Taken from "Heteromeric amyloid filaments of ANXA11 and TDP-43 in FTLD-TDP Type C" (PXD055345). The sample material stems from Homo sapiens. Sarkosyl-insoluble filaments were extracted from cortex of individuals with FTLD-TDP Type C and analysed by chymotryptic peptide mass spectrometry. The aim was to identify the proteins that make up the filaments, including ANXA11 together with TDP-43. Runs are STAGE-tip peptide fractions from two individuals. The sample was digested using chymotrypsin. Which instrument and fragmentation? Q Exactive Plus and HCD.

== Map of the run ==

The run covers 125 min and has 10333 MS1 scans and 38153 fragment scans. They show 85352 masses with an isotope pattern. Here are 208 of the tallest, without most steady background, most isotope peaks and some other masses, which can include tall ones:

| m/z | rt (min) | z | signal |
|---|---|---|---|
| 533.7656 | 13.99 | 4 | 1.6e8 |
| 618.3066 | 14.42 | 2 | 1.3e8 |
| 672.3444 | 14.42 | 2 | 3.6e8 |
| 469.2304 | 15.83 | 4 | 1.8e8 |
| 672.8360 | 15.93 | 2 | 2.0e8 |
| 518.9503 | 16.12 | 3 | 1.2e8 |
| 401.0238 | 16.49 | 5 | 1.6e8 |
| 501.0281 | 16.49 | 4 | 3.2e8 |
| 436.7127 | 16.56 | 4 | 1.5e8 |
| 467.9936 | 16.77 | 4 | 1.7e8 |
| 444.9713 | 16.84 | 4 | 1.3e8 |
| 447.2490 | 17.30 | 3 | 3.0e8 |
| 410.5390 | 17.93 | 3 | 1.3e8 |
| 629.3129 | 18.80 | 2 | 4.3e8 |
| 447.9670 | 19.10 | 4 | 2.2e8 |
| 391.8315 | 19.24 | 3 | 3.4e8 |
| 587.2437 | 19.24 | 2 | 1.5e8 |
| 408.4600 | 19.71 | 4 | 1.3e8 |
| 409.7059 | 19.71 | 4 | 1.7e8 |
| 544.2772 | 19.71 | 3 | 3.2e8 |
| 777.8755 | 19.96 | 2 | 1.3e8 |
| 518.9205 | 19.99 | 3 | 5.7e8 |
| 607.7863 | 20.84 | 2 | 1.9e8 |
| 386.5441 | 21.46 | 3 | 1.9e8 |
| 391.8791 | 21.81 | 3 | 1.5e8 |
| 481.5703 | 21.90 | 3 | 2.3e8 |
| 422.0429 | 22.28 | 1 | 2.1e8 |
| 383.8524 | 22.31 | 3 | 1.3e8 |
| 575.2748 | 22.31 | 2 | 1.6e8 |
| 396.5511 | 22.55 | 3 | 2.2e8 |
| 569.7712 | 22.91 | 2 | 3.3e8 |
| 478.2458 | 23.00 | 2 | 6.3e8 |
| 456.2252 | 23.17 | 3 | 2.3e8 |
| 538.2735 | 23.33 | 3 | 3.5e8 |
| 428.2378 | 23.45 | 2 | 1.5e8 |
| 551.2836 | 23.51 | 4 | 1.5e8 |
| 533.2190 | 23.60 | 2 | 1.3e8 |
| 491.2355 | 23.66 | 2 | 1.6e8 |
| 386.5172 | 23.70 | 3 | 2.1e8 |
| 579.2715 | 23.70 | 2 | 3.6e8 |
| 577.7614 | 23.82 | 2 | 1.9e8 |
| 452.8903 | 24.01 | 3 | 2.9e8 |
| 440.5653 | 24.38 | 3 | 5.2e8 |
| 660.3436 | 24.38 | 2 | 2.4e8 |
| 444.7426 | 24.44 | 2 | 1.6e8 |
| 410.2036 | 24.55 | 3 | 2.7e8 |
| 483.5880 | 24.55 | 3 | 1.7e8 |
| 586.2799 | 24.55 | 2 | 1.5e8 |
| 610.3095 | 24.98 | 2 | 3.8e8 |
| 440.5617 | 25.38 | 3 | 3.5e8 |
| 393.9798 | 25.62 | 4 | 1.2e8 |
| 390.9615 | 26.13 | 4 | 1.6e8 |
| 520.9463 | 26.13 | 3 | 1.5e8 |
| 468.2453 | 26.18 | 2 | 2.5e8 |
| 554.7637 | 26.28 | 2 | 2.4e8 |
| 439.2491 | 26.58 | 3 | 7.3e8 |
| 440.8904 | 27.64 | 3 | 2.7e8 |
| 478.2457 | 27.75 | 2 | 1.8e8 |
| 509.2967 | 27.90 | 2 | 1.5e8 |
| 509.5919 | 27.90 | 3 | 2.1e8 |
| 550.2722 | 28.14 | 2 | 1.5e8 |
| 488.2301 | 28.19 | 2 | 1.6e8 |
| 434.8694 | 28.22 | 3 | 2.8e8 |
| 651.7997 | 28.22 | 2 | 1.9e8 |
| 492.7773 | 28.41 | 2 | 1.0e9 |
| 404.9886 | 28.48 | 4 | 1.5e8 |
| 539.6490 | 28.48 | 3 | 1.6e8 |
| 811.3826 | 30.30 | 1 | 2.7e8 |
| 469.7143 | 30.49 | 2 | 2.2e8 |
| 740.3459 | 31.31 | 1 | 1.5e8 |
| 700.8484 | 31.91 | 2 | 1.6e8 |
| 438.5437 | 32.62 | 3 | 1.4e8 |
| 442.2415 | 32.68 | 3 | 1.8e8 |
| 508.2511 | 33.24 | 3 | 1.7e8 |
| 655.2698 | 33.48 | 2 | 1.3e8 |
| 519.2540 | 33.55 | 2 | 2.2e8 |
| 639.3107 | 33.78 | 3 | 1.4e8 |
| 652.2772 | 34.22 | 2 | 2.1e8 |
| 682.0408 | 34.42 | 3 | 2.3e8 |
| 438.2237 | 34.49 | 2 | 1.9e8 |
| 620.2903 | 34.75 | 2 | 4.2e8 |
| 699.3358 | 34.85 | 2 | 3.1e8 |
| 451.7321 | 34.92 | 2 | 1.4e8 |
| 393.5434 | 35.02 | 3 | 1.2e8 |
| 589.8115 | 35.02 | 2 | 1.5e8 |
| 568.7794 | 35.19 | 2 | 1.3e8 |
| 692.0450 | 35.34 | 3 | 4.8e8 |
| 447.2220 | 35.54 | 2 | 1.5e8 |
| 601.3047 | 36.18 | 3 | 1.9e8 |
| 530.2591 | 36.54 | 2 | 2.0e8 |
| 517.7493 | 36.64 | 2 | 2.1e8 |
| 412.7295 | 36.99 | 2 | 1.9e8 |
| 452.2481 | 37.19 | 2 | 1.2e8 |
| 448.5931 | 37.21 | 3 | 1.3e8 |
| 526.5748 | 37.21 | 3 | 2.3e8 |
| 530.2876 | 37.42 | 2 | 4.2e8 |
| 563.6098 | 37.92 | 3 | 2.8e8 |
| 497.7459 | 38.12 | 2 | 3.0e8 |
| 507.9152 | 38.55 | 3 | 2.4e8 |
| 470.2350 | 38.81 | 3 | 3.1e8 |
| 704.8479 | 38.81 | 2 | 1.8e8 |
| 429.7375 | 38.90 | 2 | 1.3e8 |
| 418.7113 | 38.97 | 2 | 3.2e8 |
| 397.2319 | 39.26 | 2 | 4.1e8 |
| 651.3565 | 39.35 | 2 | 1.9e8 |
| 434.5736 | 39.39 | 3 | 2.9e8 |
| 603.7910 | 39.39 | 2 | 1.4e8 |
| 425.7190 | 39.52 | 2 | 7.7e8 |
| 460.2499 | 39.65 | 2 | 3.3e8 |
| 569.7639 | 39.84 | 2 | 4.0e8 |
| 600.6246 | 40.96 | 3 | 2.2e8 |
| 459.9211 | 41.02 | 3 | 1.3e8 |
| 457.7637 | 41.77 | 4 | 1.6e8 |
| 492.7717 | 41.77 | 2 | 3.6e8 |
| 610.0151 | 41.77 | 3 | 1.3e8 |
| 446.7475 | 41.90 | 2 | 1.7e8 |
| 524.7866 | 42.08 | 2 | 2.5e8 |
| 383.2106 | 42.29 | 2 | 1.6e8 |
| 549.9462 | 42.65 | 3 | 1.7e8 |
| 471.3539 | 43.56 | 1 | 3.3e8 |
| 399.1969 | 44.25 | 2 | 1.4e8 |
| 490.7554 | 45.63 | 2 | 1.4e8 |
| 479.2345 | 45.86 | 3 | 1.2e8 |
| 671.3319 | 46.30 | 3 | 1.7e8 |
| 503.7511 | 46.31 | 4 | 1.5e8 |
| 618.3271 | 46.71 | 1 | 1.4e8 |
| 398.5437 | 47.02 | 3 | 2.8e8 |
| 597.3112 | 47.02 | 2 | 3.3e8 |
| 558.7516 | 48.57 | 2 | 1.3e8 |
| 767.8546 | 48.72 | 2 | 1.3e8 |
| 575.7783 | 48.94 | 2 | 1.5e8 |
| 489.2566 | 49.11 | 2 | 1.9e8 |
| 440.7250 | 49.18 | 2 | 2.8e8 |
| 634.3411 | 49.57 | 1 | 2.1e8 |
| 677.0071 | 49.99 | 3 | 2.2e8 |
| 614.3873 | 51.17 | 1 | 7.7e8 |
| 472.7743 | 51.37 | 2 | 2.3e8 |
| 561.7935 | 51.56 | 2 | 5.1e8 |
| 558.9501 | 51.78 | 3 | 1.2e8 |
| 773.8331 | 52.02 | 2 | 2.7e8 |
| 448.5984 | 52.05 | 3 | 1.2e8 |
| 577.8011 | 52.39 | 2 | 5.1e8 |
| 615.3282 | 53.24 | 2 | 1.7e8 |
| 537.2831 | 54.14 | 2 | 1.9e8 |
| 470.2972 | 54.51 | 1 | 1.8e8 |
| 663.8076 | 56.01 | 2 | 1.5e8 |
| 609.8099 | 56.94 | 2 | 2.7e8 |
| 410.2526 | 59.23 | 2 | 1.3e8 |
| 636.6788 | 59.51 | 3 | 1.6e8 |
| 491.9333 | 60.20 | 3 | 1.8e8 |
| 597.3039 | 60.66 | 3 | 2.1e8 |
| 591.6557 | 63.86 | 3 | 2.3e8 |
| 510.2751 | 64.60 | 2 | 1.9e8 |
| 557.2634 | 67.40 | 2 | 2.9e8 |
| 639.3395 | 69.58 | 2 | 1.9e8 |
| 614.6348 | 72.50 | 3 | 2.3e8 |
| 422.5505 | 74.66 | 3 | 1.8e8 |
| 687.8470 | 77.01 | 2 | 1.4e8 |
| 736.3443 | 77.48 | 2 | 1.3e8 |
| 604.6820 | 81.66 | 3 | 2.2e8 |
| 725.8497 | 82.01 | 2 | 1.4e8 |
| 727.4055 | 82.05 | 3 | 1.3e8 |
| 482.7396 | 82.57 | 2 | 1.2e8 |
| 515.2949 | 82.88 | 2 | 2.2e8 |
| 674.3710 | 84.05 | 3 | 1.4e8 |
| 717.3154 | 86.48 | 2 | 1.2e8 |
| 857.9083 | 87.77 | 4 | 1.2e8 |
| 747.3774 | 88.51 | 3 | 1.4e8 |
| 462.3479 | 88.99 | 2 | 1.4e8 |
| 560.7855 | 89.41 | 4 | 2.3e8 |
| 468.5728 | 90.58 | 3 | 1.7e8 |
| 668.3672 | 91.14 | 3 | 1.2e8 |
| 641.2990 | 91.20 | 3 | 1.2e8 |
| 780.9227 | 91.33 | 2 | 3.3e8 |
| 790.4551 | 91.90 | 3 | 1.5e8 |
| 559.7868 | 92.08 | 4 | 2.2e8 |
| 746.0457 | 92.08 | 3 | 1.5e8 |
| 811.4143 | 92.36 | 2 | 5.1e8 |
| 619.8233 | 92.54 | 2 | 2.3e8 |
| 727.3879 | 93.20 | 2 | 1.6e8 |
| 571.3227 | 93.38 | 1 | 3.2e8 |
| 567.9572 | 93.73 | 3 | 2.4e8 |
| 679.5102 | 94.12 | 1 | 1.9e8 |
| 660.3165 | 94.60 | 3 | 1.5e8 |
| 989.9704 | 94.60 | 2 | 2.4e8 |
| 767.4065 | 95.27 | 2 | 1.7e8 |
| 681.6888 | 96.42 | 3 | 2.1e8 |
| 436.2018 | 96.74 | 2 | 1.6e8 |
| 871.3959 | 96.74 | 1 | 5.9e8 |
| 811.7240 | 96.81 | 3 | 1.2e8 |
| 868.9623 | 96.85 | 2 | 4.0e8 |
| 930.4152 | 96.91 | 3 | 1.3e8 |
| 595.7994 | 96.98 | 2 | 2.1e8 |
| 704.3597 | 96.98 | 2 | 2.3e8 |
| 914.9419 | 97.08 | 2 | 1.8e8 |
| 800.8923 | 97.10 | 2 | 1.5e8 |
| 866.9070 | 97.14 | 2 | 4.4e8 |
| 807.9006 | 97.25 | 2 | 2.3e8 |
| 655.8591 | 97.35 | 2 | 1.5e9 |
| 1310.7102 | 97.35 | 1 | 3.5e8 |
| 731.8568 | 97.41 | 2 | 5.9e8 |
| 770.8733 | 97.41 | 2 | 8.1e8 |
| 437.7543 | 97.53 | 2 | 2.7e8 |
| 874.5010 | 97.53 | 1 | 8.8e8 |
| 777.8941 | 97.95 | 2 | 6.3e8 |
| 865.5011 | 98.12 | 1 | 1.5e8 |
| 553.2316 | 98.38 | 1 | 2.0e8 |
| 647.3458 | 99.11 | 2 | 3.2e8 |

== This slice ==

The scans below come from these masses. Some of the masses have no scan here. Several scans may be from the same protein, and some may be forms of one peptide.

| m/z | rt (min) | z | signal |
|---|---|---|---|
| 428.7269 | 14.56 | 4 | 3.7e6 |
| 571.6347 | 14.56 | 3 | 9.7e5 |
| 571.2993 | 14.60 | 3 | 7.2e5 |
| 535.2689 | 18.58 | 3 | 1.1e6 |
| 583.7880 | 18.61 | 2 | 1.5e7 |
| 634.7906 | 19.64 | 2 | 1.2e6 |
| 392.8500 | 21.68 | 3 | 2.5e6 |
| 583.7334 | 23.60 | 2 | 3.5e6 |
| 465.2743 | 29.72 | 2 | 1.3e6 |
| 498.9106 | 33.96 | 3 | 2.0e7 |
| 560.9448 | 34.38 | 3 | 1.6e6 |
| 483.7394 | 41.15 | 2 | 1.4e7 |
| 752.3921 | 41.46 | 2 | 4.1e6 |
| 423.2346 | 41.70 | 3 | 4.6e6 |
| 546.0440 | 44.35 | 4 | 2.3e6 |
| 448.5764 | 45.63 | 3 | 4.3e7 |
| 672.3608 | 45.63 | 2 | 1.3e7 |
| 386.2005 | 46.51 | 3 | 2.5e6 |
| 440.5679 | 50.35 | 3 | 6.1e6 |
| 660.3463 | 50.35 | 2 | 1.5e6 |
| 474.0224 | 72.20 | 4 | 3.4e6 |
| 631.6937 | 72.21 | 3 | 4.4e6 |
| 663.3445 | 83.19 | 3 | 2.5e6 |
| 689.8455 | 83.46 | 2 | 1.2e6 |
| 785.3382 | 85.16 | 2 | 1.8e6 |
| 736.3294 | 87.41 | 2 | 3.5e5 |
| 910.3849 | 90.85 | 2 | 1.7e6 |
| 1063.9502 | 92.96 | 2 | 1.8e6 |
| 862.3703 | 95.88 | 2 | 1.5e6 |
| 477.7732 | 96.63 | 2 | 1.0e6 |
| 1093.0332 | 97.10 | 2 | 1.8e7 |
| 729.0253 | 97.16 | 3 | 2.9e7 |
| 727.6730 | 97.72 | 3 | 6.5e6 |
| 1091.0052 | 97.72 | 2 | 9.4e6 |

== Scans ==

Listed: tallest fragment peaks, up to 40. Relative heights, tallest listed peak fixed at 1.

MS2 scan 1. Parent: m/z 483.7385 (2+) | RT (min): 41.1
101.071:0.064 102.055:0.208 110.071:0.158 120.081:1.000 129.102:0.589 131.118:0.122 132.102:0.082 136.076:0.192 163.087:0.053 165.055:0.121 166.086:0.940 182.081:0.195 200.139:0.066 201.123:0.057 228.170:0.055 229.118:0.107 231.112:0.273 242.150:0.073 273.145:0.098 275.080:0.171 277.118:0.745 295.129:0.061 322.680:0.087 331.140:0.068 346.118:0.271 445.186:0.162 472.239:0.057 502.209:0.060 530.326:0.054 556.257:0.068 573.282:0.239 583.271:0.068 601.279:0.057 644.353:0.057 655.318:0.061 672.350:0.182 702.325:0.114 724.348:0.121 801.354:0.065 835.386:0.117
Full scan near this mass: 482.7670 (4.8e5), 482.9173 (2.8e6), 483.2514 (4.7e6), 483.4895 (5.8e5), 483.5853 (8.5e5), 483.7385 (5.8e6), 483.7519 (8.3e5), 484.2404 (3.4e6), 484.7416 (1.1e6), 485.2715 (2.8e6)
Possible sequences:
#1 VKNC[+57.0215]AVEF (80%)
Peak identities:
imm. F 120.081
y1 166.086
y2-H2O 277.118
internal NC[+57.0215]A 346.118
b5 573.282
imm. E 102.055
b6 672.350
internal NC[+57.0215] 275.080
internal NC[+57.0215]AV 445.186
internal VE 229.118
b5-NH3 556.257
b6-NH3 655.318
y2 295.129
internal VE-CO 201.123
a6 644.353
b2 228.170

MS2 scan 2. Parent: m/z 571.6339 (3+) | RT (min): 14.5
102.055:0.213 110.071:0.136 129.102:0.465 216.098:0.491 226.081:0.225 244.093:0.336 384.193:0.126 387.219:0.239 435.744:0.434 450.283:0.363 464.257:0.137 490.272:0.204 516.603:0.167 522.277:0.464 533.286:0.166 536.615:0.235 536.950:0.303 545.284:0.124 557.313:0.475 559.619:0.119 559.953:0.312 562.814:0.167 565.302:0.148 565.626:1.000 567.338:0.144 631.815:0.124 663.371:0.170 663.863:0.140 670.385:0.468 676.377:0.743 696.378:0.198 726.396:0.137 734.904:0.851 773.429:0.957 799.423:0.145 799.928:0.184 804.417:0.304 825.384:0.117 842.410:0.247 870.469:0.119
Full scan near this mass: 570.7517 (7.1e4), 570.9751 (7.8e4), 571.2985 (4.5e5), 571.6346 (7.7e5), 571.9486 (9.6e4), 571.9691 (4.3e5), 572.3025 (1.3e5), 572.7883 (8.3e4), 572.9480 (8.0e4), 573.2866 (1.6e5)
Possible sequences:
#1 NEEGRKAGPPPEKRF at M+1 (99%)
Peak identities:
parent-NH3+++ 565.626
y6 773.429
y13++ 734.904
y5 676.377
a2 216.098
y12++ 670.385
y7++ 435.744
y3 450.283
b2 244.093
b8 842.410
y6++ 387.219
b2-H2O 226.081
imm. E 102.055
y13+++ 490.272
y14++ M+1 799.928
y14+++ 533.286
parent-H2O+++ 565.302
y14++ 799.423
y8++ 464.257
y13-NH3++ 726.396
b7-H2O++ 384.193
b12++ 631.815
b8-NH3 825.384

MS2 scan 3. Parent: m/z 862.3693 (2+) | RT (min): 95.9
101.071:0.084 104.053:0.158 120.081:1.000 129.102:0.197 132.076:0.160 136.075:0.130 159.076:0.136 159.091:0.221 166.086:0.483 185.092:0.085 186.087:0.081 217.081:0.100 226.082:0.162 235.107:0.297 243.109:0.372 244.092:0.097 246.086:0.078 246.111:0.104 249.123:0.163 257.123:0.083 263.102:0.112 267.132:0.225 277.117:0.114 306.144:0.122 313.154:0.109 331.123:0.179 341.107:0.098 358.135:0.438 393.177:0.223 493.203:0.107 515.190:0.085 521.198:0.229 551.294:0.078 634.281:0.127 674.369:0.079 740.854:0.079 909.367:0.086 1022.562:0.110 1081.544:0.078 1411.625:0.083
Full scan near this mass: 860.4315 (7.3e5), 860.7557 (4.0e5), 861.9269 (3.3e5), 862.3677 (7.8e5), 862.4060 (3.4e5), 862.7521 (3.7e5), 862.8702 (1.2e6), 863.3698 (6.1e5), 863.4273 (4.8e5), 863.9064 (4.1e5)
Possible sequences:
#1 NQDYLSGMAANM[+15.9949]SGTF at M+1 (70%)
#2 NQDYLSGM[+15.9949]AANMSGTF at M+1 (15%)
The fragments leave the site open.
Peak identities under the best match:
imm. F 120.081
y1 166.086
b3 358.135
b2 243.109
b4 521.198
y2 267.132
y4-H2O 393.177
y2-H2O 249.123
b2-NH3 226.082
imm. M 104.053
internal GT 159.076
imm. Y 136.075
b5 634.281
y3-H2O 306.144
a4 493.203
b3-NH3 341.107
internal QD 244.092
b8 909.367
imm. Q 101.071
internal AAN 257.123
internal AN 186.087

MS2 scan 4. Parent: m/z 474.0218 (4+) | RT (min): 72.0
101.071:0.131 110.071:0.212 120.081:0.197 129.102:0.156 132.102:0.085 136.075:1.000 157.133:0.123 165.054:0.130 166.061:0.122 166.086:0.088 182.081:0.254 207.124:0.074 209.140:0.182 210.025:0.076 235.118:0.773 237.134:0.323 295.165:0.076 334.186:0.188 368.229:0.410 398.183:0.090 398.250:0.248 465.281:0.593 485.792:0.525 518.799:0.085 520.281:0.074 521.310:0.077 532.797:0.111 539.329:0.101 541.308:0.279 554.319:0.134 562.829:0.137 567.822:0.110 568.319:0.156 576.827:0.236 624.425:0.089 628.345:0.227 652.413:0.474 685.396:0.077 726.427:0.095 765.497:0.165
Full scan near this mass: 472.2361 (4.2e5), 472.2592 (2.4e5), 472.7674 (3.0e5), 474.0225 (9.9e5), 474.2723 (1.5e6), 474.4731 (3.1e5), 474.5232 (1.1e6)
Possible sequences:
#1 RIQKEALGGQALYPHVL (99%)
Peak identities:
imm. Y 136.075
internal PH 235.118
y4 465.281
y3 368.229
internal HV 237.134
b10++ 541.308
b3 398.250
b11++ 576.827
y5 628.345
imm. H 110.071
internal PHV 334.186
internal HV-CO 209.140
b11-NH3++ 568.319
imm. Q 101.071
b10-NH3++ 532.797
b11-H2O++ 567.822
b6 726.427
internal YPH 398.183
y1 132.102
internal PH-CO 207.124

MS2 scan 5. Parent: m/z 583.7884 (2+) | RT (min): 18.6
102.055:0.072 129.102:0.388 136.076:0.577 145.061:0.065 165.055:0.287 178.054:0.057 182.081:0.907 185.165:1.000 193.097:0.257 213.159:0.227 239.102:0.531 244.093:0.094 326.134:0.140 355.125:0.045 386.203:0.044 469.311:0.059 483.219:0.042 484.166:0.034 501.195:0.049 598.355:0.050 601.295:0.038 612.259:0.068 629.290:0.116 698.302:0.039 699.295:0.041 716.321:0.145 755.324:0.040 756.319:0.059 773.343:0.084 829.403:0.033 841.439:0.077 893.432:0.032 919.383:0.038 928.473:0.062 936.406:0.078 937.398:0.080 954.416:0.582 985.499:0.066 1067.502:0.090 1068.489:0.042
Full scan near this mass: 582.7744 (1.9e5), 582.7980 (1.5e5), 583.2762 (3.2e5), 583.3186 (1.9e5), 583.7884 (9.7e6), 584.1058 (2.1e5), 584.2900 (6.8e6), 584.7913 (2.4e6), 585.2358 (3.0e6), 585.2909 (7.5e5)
Possible sequences:
#1 VIKQENESGY (99%)
Peak identities:
a2 185.165
y1 182.081
y8 954.416
imm. Y 136.076
y2 239.102
b2 213.159
y3 326.134
internal EN 244.093
y9 1067.502
y8-H2O 936.406
b7 841.439
imm. E 102.055
b9 985.499
internal SG 145.061
b8 928.473
b4 469.311
b5 598.355
internal QENE 501.195
internal KQE 386.203

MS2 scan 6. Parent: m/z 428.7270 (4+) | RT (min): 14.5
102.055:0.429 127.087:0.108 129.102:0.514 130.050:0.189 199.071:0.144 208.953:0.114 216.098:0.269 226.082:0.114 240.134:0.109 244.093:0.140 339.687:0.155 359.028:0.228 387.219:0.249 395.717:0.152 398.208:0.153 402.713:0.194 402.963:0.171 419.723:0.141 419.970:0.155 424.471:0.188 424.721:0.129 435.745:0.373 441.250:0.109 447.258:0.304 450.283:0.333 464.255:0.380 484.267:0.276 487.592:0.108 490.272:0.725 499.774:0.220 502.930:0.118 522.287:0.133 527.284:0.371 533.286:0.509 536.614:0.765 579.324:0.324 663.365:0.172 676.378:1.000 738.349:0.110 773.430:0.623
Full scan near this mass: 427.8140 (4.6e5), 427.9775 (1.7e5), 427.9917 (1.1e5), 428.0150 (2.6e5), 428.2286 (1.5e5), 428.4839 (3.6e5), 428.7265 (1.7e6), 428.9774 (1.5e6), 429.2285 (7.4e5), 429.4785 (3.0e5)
Possible sequences:
#1 NEEGRKAGPPPEKRF (99%)
Peak identities:
y5 676.378
y13+++ 490.272
y6 773.430
y14+++ 533.286
imm. E 102.055
y8++ 464.255
y7++ 435.745
y3 450.283
y4 579.324
y12+++ 447.258
a2 216.098
y6++ 387.219
y9++ 499.774
parent-NH3++++ 424.471
b2 244.093
parent-NH3++++ M+1 424.721
b2-H2O 226.082

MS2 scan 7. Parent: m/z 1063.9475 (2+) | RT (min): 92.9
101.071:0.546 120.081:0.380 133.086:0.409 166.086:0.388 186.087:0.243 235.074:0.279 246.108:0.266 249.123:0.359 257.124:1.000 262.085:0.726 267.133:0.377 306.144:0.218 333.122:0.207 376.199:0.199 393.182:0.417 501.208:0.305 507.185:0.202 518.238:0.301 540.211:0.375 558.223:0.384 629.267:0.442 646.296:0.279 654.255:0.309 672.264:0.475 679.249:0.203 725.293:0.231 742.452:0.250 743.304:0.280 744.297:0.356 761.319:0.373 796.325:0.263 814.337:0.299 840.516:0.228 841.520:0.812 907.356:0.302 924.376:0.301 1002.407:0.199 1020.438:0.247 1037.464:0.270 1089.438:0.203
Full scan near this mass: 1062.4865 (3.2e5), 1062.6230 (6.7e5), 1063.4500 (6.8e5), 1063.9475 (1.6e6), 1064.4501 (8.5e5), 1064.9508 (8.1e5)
Possible sequences:
#1 AGQFNQDYLSGMAANM[+15.9949]SGTF at M+1 (99%)
Peak identities:
b3 257.124
internal NM[+15.9949] 262.085
a2 101.071
y6 672.264
b6-NH3 629.267
y4-H2O 393.182
y1 166.086
y5 558.223
imm. F 120.081
y2 267.133
y5-H2O 540.211
b7 761.319
y2-H2O 249.123
b7-NH3 744.297
y6-H2O 654.255
b5-NH3 501.208
b8-NH3 907.356
b5 518.238
b8 924.376
y8 814.337
y7 743.304
b6 646.296
internal M[+15.9949]S 235.074
b9 1037.464
internal SGT 246.108
y8-H2O 796.325
b9-NH3 1020.438
internal GQ 186.087
y7-H2O 725.293
y3-H2O 306.144
internal ANM[+15.9949] 333.122
y11 1089.438
y10 1002.407

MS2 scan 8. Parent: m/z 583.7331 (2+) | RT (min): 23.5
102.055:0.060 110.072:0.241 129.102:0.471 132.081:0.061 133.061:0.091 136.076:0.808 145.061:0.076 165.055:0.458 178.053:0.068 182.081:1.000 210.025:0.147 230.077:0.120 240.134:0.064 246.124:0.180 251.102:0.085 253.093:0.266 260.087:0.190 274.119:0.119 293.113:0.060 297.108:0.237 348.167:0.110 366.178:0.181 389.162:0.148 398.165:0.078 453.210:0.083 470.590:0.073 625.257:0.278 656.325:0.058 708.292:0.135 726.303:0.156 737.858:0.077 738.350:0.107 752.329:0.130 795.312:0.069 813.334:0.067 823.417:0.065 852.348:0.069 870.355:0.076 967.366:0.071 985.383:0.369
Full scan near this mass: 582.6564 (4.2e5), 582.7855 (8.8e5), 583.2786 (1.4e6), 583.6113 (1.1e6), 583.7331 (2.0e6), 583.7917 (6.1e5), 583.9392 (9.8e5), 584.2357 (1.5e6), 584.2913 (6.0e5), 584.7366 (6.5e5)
Possible sequences:
#1 HDISGDTSGDY (99%)
Peak identities:
y1 182.081
imm. Y 136.076
b10 985.383
b6 625.257
b2 253.093
imm. H 110.072
y2 297.108
internal SGD 260.087
b3 366.178
b7 726.303
b7-H2O 708.292
b3-H2O 348.167
b4 453.210
b8-H2O++ 398.165
internal SG 145.061
b9 870.355
b10-H2O 967.366
b9-H2O 852.348
b8 813.334

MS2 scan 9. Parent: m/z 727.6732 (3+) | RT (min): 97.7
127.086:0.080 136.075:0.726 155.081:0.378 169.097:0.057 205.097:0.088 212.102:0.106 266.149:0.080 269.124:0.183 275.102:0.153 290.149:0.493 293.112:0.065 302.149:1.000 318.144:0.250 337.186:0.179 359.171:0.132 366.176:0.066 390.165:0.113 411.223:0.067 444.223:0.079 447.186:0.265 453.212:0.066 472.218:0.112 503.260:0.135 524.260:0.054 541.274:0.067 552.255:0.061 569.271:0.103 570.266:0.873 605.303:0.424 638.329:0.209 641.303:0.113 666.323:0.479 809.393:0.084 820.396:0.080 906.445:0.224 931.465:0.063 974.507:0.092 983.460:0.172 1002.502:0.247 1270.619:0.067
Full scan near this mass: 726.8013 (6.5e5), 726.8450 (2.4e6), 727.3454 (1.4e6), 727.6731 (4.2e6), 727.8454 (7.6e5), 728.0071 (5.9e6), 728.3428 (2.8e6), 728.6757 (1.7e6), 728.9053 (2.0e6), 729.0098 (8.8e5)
Possible sequences:
#1 [+42.0106]-SYPGYPPPPGGYPPAAPGGGPW (90%)
Peak identities:
y2 302.149
y6 570.266
imm. Y 136.075
internal PG 155.081
b4 447.186
internal YPG 318.144
y10 906.445
internal PGGG 269.124
internal PPAA 337.186
b2-H2O 275.102
internal PPPPGG 503.260
y3 359.171
b3 390.165
y7 641.303
internal PPGGY 472.218
internal PGG 212.102
internal PPPGGY 569.271
y1 205.097
y9 809.393
internal PPA 266.149
internal PG-CO 127.086
internal PGGGP 366.176
b2 293.112
internal PA 169.097

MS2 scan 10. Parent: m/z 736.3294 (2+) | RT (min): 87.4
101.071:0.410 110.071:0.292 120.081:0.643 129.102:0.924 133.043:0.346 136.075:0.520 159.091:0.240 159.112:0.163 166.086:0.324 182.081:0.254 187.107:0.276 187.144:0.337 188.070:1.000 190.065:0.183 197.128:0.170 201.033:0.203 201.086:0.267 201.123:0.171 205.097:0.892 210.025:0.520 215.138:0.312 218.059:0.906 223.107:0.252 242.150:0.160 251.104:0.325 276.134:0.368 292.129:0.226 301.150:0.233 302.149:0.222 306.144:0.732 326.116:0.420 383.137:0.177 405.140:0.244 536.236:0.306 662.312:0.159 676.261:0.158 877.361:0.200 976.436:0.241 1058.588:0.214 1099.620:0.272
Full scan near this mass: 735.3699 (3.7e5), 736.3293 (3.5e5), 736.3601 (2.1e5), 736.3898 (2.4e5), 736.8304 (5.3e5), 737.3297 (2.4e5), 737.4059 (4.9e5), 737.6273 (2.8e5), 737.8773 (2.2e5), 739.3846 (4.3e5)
Possible sequences:
#1 GDKFAENDVIGC[+57.0215]F (99%)
Peak identities:
imm. F 120.081
y2 326.116
imm. C(cam) 133.043
y1 166.086
b9 976.436
b3 301.150
b8 877.361
y3 383.137

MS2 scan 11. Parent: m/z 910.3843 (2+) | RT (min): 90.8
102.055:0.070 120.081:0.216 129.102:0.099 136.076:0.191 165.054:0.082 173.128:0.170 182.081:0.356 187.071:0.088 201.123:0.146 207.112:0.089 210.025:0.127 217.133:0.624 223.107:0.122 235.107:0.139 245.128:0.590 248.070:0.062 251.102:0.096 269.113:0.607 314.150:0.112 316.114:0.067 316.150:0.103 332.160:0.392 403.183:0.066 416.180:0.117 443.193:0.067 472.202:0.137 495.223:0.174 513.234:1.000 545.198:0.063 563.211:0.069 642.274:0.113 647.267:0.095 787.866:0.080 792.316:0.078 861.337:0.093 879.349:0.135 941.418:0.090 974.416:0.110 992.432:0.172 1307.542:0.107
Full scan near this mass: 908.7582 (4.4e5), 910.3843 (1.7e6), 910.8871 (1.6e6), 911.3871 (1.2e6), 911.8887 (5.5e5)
Possible sequences:
#1 SLDSC[+57.0215]STQLGEEPFSY (99%)
Peak identities:
y4 513.234
internal PF-CO 217.133
y2 269.113
internal PF 245.128
internal PFS 332.160
y1 182.081
imm. F 120.081
imm. Y 136.076
y4-H2O 495.223
b9 992.432
a2 173.128
b2 201.123
internal FS 235.107
b8 879.349
y3 416.180
y5 642.274
internal PFS-H2O 314.150
b9-H2O 974.416
b12 1307.542
b3 316.150
y2-H2O 251.102
b8-H2O 861.337
y8 941.418
internal FS-CO 207.112
internal GE 187.071
imm. E 102.055
b5 563.211
internal GEE 316.114
b4 403.183
b5-H2O 545.198
internal SC[+57.0215] 248.070

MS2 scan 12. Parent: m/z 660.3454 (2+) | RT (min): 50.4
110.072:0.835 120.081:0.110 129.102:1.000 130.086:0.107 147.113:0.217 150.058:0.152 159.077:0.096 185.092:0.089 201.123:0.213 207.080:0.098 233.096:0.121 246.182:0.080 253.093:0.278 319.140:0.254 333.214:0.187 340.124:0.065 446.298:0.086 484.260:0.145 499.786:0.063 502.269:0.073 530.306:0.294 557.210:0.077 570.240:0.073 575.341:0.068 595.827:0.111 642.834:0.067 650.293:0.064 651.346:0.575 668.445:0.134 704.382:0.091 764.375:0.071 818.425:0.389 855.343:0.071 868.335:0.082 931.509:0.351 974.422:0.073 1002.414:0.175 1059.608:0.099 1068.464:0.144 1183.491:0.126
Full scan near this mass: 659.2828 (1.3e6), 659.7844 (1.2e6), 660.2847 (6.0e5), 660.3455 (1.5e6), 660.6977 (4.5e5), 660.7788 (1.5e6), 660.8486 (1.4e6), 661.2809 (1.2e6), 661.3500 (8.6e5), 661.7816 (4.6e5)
Possible sequences:
#1 EMKINEEISVK (99%)
Peak identities:
y1-H2O 129.102
parent-H2O++ 651.346
y7 818.425
y8 931.509
y9++ 530.306
y1 147.113
internal IS 201.123
y3 333.214
b4-H2O 484.260
a2 233.096
y10++ 595.827
y1-NH3 130.086
y9 1059.608
y6 704.382
y4 446.298
y2 246.182
b4 502.269
y5 575.341

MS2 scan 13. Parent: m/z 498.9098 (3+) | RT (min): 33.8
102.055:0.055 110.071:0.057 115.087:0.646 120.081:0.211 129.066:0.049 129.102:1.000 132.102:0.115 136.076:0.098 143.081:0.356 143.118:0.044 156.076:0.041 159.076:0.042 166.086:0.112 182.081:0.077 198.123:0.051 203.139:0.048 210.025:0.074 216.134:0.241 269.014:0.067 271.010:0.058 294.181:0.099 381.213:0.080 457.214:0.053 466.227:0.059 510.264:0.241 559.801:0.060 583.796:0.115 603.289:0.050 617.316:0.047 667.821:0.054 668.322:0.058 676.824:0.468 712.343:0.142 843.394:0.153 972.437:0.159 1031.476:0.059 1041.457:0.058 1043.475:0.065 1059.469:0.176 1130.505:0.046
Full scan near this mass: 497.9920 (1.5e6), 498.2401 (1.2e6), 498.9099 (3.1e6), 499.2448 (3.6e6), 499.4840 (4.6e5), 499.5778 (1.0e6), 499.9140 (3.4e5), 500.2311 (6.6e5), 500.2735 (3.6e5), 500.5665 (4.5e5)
Possible sequences:
#1 AAGENRLGTDESKF (99%)
Peak identities:
a2 115.087
y12++ 676.824
b2 143.081
internal SK 216.134
imm. F 120.081
y13++ 712.343
y10++ 583.796
y1 166.086
y2 294.181
y3 381.213
y12-H2O++ M+1 668.322
imm. E 102.055
y12-H2O++ 667.821
internal GENR 457.214
internal SK-H2O 198.123
internal AG 129.066
internal GT 159.076

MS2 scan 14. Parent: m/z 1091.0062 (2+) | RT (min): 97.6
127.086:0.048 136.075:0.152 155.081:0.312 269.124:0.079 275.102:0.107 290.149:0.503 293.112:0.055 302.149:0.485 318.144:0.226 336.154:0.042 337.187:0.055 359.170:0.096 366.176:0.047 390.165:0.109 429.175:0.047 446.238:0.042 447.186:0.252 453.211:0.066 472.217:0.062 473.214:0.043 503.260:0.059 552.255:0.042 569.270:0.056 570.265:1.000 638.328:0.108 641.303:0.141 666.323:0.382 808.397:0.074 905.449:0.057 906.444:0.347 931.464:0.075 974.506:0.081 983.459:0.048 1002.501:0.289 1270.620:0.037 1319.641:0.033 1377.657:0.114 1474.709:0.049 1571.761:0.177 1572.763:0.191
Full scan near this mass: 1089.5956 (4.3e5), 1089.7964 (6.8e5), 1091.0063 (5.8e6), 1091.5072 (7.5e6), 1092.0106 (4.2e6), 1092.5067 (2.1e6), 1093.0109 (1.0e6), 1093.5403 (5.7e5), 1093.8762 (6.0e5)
Same neutral mass as scan 9, at another charge and at about the same time. Recurring here: that scan's b2, b3, b4, y2, y3, y6, y7 and y10.
Possible sequences:
#1 [+42.0106]-SYPGYPPPPGGYPPAAPGGGPW (99%)
Peak identities:
y6 570.265
y2 302.149
y10 906.444
internal PG 155.081
b4 447.186
internal YPG 318.144
y17 M+1 1572.763
y17 1571.761
imm. Y 136.075
y7 641.303
y15 1377.657
b3 390.165
b2-H2O 275.102
y3 359.170
internal PGGG 269.124
internal PPGGY 472.217
internal PPPPGG 503.260
internal PPPGGY 569.270
b2 293.112
internal PPAA 337.187
y16 1474.709
internal PG-CO 127.086
internal PGGGP 366.176
b4-H2O 429.175
y5 473.214
internal PPPPG 446.238

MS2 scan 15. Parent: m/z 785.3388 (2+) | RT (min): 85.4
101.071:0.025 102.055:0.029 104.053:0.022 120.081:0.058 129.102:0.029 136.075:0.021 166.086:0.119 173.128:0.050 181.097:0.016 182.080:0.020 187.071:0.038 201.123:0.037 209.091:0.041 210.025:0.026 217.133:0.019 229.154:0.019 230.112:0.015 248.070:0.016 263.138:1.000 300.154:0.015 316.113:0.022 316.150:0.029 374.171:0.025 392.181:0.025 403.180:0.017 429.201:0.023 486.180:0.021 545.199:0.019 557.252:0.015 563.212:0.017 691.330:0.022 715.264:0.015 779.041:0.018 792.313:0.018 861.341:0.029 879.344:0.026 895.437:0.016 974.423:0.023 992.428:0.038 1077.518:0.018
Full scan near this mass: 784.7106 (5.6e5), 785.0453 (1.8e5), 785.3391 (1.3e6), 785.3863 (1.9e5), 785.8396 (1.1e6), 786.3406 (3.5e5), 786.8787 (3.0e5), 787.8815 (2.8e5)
Against scan 11, this peptide measures about 250.09 Da lighter. Shared peaks include that scan's b2, b3, b4, b5, b8 and b9. Moved by the same mass: scan 11's y3 to 166.086 (y1 here), y4 to 263.138 (y2 here), y5 to 392.181 (y3 here), y8 to 691.330 (y6 here).
Possible sequences:
#1 SLDSC[+57.0215]STQLGEEPF (99%)
Peak identities:
y2 263.138
y1 166.086
imm. F 120.081
a2 173.128
b9 992.428
internal GE 187.071
b2 201.123
b8-H2O 861.341
b3 316.150
imm. E 102.055
b8 879.344
imm. Q 101.071
y3 392.181
y3-H2O 374.171
b9-H2O 974.423
y6 691.330
internal GEE 316.113
b5-H2O 545.199
b5 563.212
b4 403.180
internal SC[+57.0215] 248.070
internal LGE 300.154
internal TQ 230.112

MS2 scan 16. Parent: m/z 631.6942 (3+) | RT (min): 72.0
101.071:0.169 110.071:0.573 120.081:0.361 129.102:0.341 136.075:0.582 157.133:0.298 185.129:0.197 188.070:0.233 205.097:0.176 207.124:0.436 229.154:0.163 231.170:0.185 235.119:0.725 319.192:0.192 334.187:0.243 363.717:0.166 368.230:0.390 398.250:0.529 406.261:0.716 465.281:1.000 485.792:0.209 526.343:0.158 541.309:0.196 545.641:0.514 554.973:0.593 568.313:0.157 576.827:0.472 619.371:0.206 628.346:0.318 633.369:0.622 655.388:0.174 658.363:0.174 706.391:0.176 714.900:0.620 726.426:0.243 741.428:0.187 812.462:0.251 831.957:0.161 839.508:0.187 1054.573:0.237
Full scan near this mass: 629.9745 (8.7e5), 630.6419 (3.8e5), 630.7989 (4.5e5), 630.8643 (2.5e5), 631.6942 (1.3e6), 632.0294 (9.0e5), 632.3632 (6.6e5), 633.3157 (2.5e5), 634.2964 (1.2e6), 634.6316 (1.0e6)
Same neutral mass as scan 4, in a different charge state and at about the same time. Shared peaks include scan 4's b3, b6, b10++, b11++, y3, y4 and y5.
Possible sequences:
#1 RIQKEALGGQALYPHVL (99%)
Peak identities:
y4 465.281
internal PH 235.119
b12++ 633.369
b13++ 714.900
imm. Y 136.075
imm. H 110.071
b3 398.250
b11++ 576.827
internal PH-CO 207.124
y3 368.230
y5 628.346
internal AL-CO 157.133
y7 812.462
b6 726.426
internal PHV 334.187
y10 1054.573
internal AL 185.129
b10++ 541.309
b5-H2O++ 319.192
y6 741.428
b7 839.508
y2 231.170
b13-NH3++ 706.391
b5 655.388
imm. Q 101.071
b6++ 363.717
b15++ 831.957
b4 526.343
b11-NH3++ 568.313

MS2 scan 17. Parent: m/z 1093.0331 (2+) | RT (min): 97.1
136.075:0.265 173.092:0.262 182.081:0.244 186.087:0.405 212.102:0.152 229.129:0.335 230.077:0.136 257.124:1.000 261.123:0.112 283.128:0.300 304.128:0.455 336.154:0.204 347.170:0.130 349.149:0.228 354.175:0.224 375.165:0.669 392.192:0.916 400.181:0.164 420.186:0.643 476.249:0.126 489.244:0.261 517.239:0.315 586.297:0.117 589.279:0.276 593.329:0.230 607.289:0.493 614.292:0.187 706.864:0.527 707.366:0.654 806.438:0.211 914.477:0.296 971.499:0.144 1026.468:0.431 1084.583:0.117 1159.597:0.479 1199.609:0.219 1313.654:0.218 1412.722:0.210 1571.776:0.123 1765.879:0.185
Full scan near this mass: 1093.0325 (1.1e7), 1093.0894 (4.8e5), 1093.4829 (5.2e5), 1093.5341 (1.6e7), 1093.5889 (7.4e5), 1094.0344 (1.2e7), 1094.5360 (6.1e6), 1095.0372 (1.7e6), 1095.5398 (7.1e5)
Possible sequences:
#1 GGAAYPPPPSMPPIGLDNVATY (90%)
Peak identities:
b4 257.124
a5 392.192
b5 420.186
internal PPPPSM 607.289
y11 1159.597
b11 1026.468
b3 186.087
a4 229.129
b6 517.239
y2 283.128
imm. Y 136.075
a6 489.244
y1 182.081
internal PPIGLD 593.329
y3-H2O 336.154
b7 614.292
y17 1765.879
internal GLDN 400.181
internal PPPPS 476.249
y15 1571.776
a7 586.297

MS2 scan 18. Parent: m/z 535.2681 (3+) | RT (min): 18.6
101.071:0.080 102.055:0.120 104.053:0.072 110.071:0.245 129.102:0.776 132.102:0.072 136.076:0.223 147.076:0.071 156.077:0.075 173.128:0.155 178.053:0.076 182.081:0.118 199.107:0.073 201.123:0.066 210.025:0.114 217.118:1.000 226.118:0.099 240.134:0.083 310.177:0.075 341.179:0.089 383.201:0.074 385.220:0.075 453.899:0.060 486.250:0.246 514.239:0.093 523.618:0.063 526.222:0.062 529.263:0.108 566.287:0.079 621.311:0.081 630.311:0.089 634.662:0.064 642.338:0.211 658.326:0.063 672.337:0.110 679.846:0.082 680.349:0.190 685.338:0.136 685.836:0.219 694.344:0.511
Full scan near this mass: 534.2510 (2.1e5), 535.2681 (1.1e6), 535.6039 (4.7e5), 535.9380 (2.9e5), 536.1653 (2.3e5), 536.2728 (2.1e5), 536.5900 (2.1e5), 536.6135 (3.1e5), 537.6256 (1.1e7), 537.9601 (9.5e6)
Possible sequences:
#1 RPEMKTEMKQGAPT (90%)
Peak identities:
y2 217.118
b12++ 694.344
a4 486.250
b12-NH3++ 685.836
b5 642.338
b12-H2O++ 685.338
y1-H2O 102.055
parent-H2O+++ 529.263
internal GAP 226.118
b4 514.239
b10++ 630.311
b10-H2O++ 621.311
imm. Q 101.071
b9++ 566.287
internal KQGA 385.220
b3 383.201
y2-H2O 199.107
imm. M 104.053

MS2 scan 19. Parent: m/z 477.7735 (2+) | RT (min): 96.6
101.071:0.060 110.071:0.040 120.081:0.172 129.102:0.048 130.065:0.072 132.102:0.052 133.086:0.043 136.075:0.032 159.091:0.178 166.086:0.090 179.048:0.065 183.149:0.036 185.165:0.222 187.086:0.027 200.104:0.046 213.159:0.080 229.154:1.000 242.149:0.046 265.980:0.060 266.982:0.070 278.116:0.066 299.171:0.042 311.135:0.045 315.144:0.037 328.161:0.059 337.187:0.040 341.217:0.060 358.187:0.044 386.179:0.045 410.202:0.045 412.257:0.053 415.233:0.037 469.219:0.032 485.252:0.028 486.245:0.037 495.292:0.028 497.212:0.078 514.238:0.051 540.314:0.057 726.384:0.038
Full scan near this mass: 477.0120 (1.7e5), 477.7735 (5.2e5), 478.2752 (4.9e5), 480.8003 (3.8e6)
Possible sequences:
#1 VLQAGAWPL (99%)
Peak identities:
y2 229.154
a2 185.165
imm. W 159.091
b2 213.159
imm. Q 101.071
b3 341.217
internal QAGA 328.161
b6 540.314
b4 412.257
y1 132.102
internal LQ 242.149
internal QA 200.104
internal AGAW 386.179
y3 415.233
internal GAW 315.144

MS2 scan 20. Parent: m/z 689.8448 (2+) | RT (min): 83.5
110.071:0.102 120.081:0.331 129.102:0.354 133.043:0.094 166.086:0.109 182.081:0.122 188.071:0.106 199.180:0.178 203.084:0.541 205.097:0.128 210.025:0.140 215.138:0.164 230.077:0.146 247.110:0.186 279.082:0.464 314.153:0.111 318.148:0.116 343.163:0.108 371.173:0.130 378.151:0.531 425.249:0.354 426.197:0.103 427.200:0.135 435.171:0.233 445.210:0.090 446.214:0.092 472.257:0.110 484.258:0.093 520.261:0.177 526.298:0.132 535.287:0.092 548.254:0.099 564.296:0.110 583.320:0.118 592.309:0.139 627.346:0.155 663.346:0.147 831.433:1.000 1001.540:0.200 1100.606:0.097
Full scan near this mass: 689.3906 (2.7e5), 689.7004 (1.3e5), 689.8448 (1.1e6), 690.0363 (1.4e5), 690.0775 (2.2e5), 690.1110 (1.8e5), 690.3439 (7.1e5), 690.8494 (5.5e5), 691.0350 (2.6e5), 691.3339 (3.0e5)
Possible sequences:
#1 M[+15.9949]MVGLPAAGKTTW (55%)
#2 MM[+15.9949]VGLPAAGKTTW (40%)
The fragments leave the site open.
Peak identities under the best match:
y8 831.433
b3 378.151
b2 279.082
internal PAAGK 425.249
b4 435.171
y10 1001.540
a5 520.261
y6 663.346
y5 592.309
internal PAAGKT 526.298
b4-CH4SO 371.173
y1 205.097
b3-CH4SO 314.153
b5 548.254
y11 1100.606
b5-CH4SO 484.258
y4 535.287

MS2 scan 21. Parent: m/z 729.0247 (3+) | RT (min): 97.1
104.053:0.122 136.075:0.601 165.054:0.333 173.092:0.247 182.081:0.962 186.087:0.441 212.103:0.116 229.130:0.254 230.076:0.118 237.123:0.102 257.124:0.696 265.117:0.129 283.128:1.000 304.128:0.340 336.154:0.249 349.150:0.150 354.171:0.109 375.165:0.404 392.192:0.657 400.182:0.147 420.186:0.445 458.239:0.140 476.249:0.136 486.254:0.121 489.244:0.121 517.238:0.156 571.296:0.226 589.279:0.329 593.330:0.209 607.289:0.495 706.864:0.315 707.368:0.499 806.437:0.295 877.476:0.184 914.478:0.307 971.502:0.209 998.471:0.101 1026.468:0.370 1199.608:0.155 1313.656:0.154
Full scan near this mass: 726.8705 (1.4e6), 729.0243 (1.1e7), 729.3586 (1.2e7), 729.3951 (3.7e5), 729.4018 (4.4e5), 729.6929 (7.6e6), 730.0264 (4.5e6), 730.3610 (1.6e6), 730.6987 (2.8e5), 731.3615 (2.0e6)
Same neutral mass as scan 17, at another charge and at about the same time. The peaks in common include that scan's b3, b4, b5, b6, b11, y1 and y2.
Possible sequences:
#1 GGAAYPPPPSMPPIGLDNVATY (90%)
Peak identities:
y2 283.128
y1 182.081
b4 257.124
a5 392.192
imm. Y 136.075
internal PPPPSM 607.289
b5 420.186
b3 186.087
b11 1026.468
a4 229.130
y3-H2O 336.154
internal AT 173.092
internal PPIGLD 593.330
b6 517.238
internal GLDN 400.182
internal PPPPS 476.249
y2-H2O 265.117
imm. M 104.053
a6 489.244
internal DN 230.076
a11 998.471

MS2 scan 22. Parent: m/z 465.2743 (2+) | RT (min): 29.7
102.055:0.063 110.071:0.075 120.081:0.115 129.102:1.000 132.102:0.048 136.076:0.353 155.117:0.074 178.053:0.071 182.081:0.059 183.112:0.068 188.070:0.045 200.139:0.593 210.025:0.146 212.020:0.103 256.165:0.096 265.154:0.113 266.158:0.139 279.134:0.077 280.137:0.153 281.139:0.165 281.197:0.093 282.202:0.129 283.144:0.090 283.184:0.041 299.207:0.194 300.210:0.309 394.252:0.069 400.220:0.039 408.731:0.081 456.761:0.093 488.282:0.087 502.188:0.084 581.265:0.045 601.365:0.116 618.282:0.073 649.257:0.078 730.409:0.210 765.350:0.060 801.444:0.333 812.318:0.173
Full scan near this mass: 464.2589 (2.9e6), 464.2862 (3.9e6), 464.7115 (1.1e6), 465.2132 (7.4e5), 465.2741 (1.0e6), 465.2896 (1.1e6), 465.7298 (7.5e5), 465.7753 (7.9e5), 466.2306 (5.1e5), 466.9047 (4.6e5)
Possible sequences:
#1 KAELAERL (98%)
Peak identities:
b2 200.139
y7 801.444
y6 730.409
y5 601.365
parent-NH3++ 456.761
y4 488.282
b2-NH3 183.112
imm. E 102.055
y1 132.102
y3-NH3 400.220

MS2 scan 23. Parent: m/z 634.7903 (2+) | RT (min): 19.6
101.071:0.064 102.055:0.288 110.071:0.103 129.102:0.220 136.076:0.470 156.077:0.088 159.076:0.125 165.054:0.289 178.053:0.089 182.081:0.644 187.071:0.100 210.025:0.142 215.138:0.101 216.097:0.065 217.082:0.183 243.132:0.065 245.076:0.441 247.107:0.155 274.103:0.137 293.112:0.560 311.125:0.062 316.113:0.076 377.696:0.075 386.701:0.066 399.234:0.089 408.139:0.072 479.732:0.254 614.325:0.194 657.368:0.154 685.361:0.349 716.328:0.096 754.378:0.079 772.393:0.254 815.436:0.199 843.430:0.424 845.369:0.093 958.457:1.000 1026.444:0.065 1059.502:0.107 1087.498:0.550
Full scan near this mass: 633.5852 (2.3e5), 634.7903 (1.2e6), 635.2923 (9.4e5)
Possible sequences:
#1 IERSQASADEY (99%)
Peak identities:
b9 958.457
y1 182.081
y2-H2O 293.112
b10 1087.498
imm. Y 136.076
internal DE 245.076
b8 843.430
b6 685.361
imm. E 102.055
b7 772.393
b9++ 479.732
a8 815.436
b5 614.325
internal DE-CO 217.082
a6 657.368
internal SAD 274.103
internal AS 159.076
a10 1059.502
a2 215.138
internal AD 187.071
b3 399.234
b7-H2O 754.378
internal ADE 316.113
b7-H2O++ 377.696
y3-H2O 408.139
b7++ 386.701
internal SQ 216.097
y9 1026.444
b2 243.132
imm. Q 101.071
y2 311.125

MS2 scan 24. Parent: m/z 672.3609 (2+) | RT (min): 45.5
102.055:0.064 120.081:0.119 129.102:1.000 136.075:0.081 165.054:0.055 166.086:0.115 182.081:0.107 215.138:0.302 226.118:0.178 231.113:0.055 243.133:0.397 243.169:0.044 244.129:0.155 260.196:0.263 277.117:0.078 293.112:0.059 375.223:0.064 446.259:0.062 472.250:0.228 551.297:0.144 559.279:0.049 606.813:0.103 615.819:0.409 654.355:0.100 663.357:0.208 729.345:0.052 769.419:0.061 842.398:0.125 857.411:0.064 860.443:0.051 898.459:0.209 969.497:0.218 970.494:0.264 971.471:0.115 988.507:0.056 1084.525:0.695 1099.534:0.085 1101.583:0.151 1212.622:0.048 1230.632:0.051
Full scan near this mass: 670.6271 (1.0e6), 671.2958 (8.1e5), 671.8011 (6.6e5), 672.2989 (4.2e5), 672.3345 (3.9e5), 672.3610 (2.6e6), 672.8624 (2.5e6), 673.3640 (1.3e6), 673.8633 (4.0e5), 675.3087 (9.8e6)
Possible sequences:
#1 IELQREEADKL (99%)
Peak identities:
b9 1084.525
y10++ 615.819
b2 243.133
a2 215.138
y8-H2O 970.494
y2 260.196
b8 969.497
b7 898.459
parent-H2O++ 663.357
internal DK 244.129
y9 1101.583
y9++ 551.297
y8-NH3 971.471
b10++ 606.813
y3 375.223
imm. E 102.055
y4 446.259
b6 769.419
y8 988.507
y10 1230.632
y7 860.443
b10 1212.622
y2-NH3 243.169

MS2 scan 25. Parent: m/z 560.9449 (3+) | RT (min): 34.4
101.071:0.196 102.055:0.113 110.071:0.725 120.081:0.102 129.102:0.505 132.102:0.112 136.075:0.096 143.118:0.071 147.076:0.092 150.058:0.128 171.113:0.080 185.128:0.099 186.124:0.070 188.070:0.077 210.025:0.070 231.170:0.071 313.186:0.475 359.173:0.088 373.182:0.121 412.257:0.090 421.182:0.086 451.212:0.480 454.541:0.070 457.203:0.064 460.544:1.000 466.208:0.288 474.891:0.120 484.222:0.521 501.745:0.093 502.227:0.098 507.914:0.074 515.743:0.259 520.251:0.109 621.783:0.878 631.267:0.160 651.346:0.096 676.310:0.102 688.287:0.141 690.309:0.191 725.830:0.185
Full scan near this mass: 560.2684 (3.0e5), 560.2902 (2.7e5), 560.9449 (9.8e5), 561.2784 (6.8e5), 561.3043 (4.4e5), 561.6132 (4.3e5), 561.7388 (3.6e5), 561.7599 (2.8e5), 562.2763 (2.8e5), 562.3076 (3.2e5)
Possible sequences:
#1 RTDEEGKDVPDHAVL (99%)
Peak identities:
b11++ 621.783
imm. H 110.071
b8++ 466.208
b9++ 515.743
b12++ 690.309
b13++ 725.830
b5 631.267
b6 688.287
b3 373.182
imm. E 102.055
y1 132.102
internal PDHAV 520.251
b4 502.227
y6 651.346
internal PDHA 421.182
internal AV 171.113
y2 231.170
internal AV-CO 143.118
internal GK 186.124
b8-H2O++ 457.203

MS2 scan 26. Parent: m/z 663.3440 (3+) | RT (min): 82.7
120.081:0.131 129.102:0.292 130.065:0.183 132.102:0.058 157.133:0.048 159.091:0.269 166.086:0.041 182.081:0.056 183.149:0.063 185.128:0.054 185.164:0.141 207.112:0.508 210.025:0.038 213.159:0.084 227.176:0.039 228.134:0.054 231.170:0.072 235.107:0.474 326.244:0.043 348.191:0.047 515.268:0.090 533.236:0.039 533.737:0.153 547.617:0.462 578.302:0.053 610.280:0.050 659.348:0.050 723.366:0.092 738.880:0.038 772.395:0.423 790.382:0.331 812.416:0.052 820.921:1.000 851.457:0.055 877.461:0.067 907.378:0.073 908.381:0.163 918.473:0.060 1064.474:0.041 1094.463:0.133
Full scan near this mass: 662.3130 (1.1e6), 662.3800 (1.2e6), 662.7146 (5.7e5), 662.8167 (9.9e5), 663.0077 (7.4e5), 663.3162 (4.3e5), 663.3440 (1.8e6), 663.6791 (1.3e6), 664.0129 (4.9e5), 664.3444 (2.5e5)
Possible sequences:
#1 SFLPPEASQLKPDRQQF (99%)
Peak identities:
y14++ 820.921
a2 207.112
b2 235.107
y14+++ 547.617
y13++ 772.395
y6 790.382
imm. F 120.081
y15++ 877.461
y7 918.473
y4 578.302
internal PPEASQ 610.280
y11++ 659.348
b3 348.191
y1 166.086

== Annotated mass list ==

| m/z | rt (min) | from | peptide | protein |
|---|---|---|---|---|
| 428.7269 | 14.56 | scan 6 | NEEGRKAGPPPEKRF | HNRNPUL1 |
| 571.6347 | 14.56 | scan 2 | NEEGRKAGPPPEKRF at M+1 | HNRNPUL1 |
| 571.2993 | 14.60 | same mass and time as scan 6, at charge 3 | NEEGRKAGPPPEKRF | HNRNPUL1 |
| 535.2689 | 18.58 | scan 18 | RPEMKTEMKQGAPT | HNRNPUL1 |
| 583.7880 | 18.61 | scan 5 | VIKQENESGY | HNRNPUL1 |
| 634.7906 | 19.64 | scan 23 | IERSQASADEY | CUL2 |
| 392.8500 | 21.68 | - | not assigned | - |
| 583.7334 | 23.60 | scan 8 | HDISGDTSGDY | ANXA11 |
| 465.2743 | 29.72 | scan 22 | KAELAERL | HNRNPUL1 |
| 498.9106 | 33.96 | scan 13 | AAGENRLGTDESKF | ANXA11 |
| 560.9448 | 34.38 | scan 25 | RTDEEGKDVPDHAVL | HNRNPUL1 |
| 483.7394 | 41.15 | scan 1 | VKNC[+57.0215]AVEF (uncertain) | HNRNPUL1, if the peptide is right |
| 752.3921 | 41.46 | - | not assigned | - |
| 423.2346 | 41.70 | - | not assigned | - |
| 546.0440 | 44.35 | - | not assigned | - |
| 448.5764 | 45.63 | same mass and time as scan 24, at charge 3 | IELQREEADKL | HNRNPUL1 |
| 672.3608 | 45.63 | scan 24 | IELQREEADKL | HNRNPUL1 |
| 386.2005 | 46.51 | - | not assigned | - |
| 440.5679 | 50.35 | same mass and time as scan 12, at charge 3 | EMKINEEISVK | HNRNPUL1 |
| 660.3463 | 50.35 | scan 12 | EMKINEEISVK | HNRNPUL1 |
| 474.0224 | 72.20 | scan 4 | RIQKEALGGQALYPHVL | HNRNPUL1 |
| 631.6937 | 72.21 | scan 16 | RIQKEALGGQALYPHVL | HNRNPUL1 |
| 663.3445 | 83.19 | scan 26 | SFLPPEASQLKPDRQQF | HNRNPUL1 |
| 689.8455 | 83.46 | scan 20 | M[+15.9949]MVGLPAAGKTTW (site uncertain) | HNRNPUL1 |
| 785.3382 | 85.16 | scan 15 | SLDSC[+57.0215]STQLGEEPF | HNRNPUL1 |
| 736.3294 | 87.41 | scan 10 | GDKFAENDVIGC[+57.0215]F | HNRNPUL1 |
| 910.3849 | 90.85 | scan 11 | SLDSC[+57.0215]STQLGEEPFSY | HNRNPUL1 |
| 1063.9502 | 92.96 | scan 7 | AGQFNQDYLSGMAANM[+15.9949]SGTF at M+1 | ANXA11 |
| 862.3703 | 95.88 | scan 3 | NQDYLSGMAANM[+15.9949]SGTF at M+1 (site uncertain) | ANXA11 |
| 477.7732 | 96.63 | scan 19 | VLQAGAWPL | CUL2 |
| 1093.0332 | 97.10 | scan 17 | GGAAYPPPPSMPPIGLDNVATY | ANXA11 |
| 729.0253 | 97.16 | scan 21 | GGAAYPPPPSMPPIGLDNVATY | ANXA11 |
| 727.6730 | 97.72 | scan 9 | [+42.0106]-SYPGYPPPPGGYPPAAPGGGPW | ANXA11 |
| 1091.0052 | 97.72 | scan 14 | [+42.0106]-SYPGYPPPPGGYPPAAPGGGPW | ANXA11 |

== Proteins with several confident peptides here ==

- Scans 2, 4, 5, 6, 10, 11, 12, 15, 16, 18, 20, 22, 24, 25 and 26: 13 peptides of Heterogeneous nuclear ribonucleoprotein U-like protein 1 (HNRNPUL1, Q9BUJ2). These scans cover residues 26-33, 115-124, 138-168, 260-270, 287-302, 320-332, 357-373, 425-437, 545-559, 580-590 and 595-609 of its 856 residues. Scan 1 may belong here too.
- Scans 3, 7, 8, 9, 13, 14, 17 and 21: 6 peptides of Annexin A11 (ANXA11, P50995). These scans cover residues 2-65, 366-379 and 483-493 of its 505 residues.
- Scans 19 and 23: 2 peptides of Cullin-2 (CUL2, Q13617). These scans cover residues 511-519 and 731-741 of its 745 residues.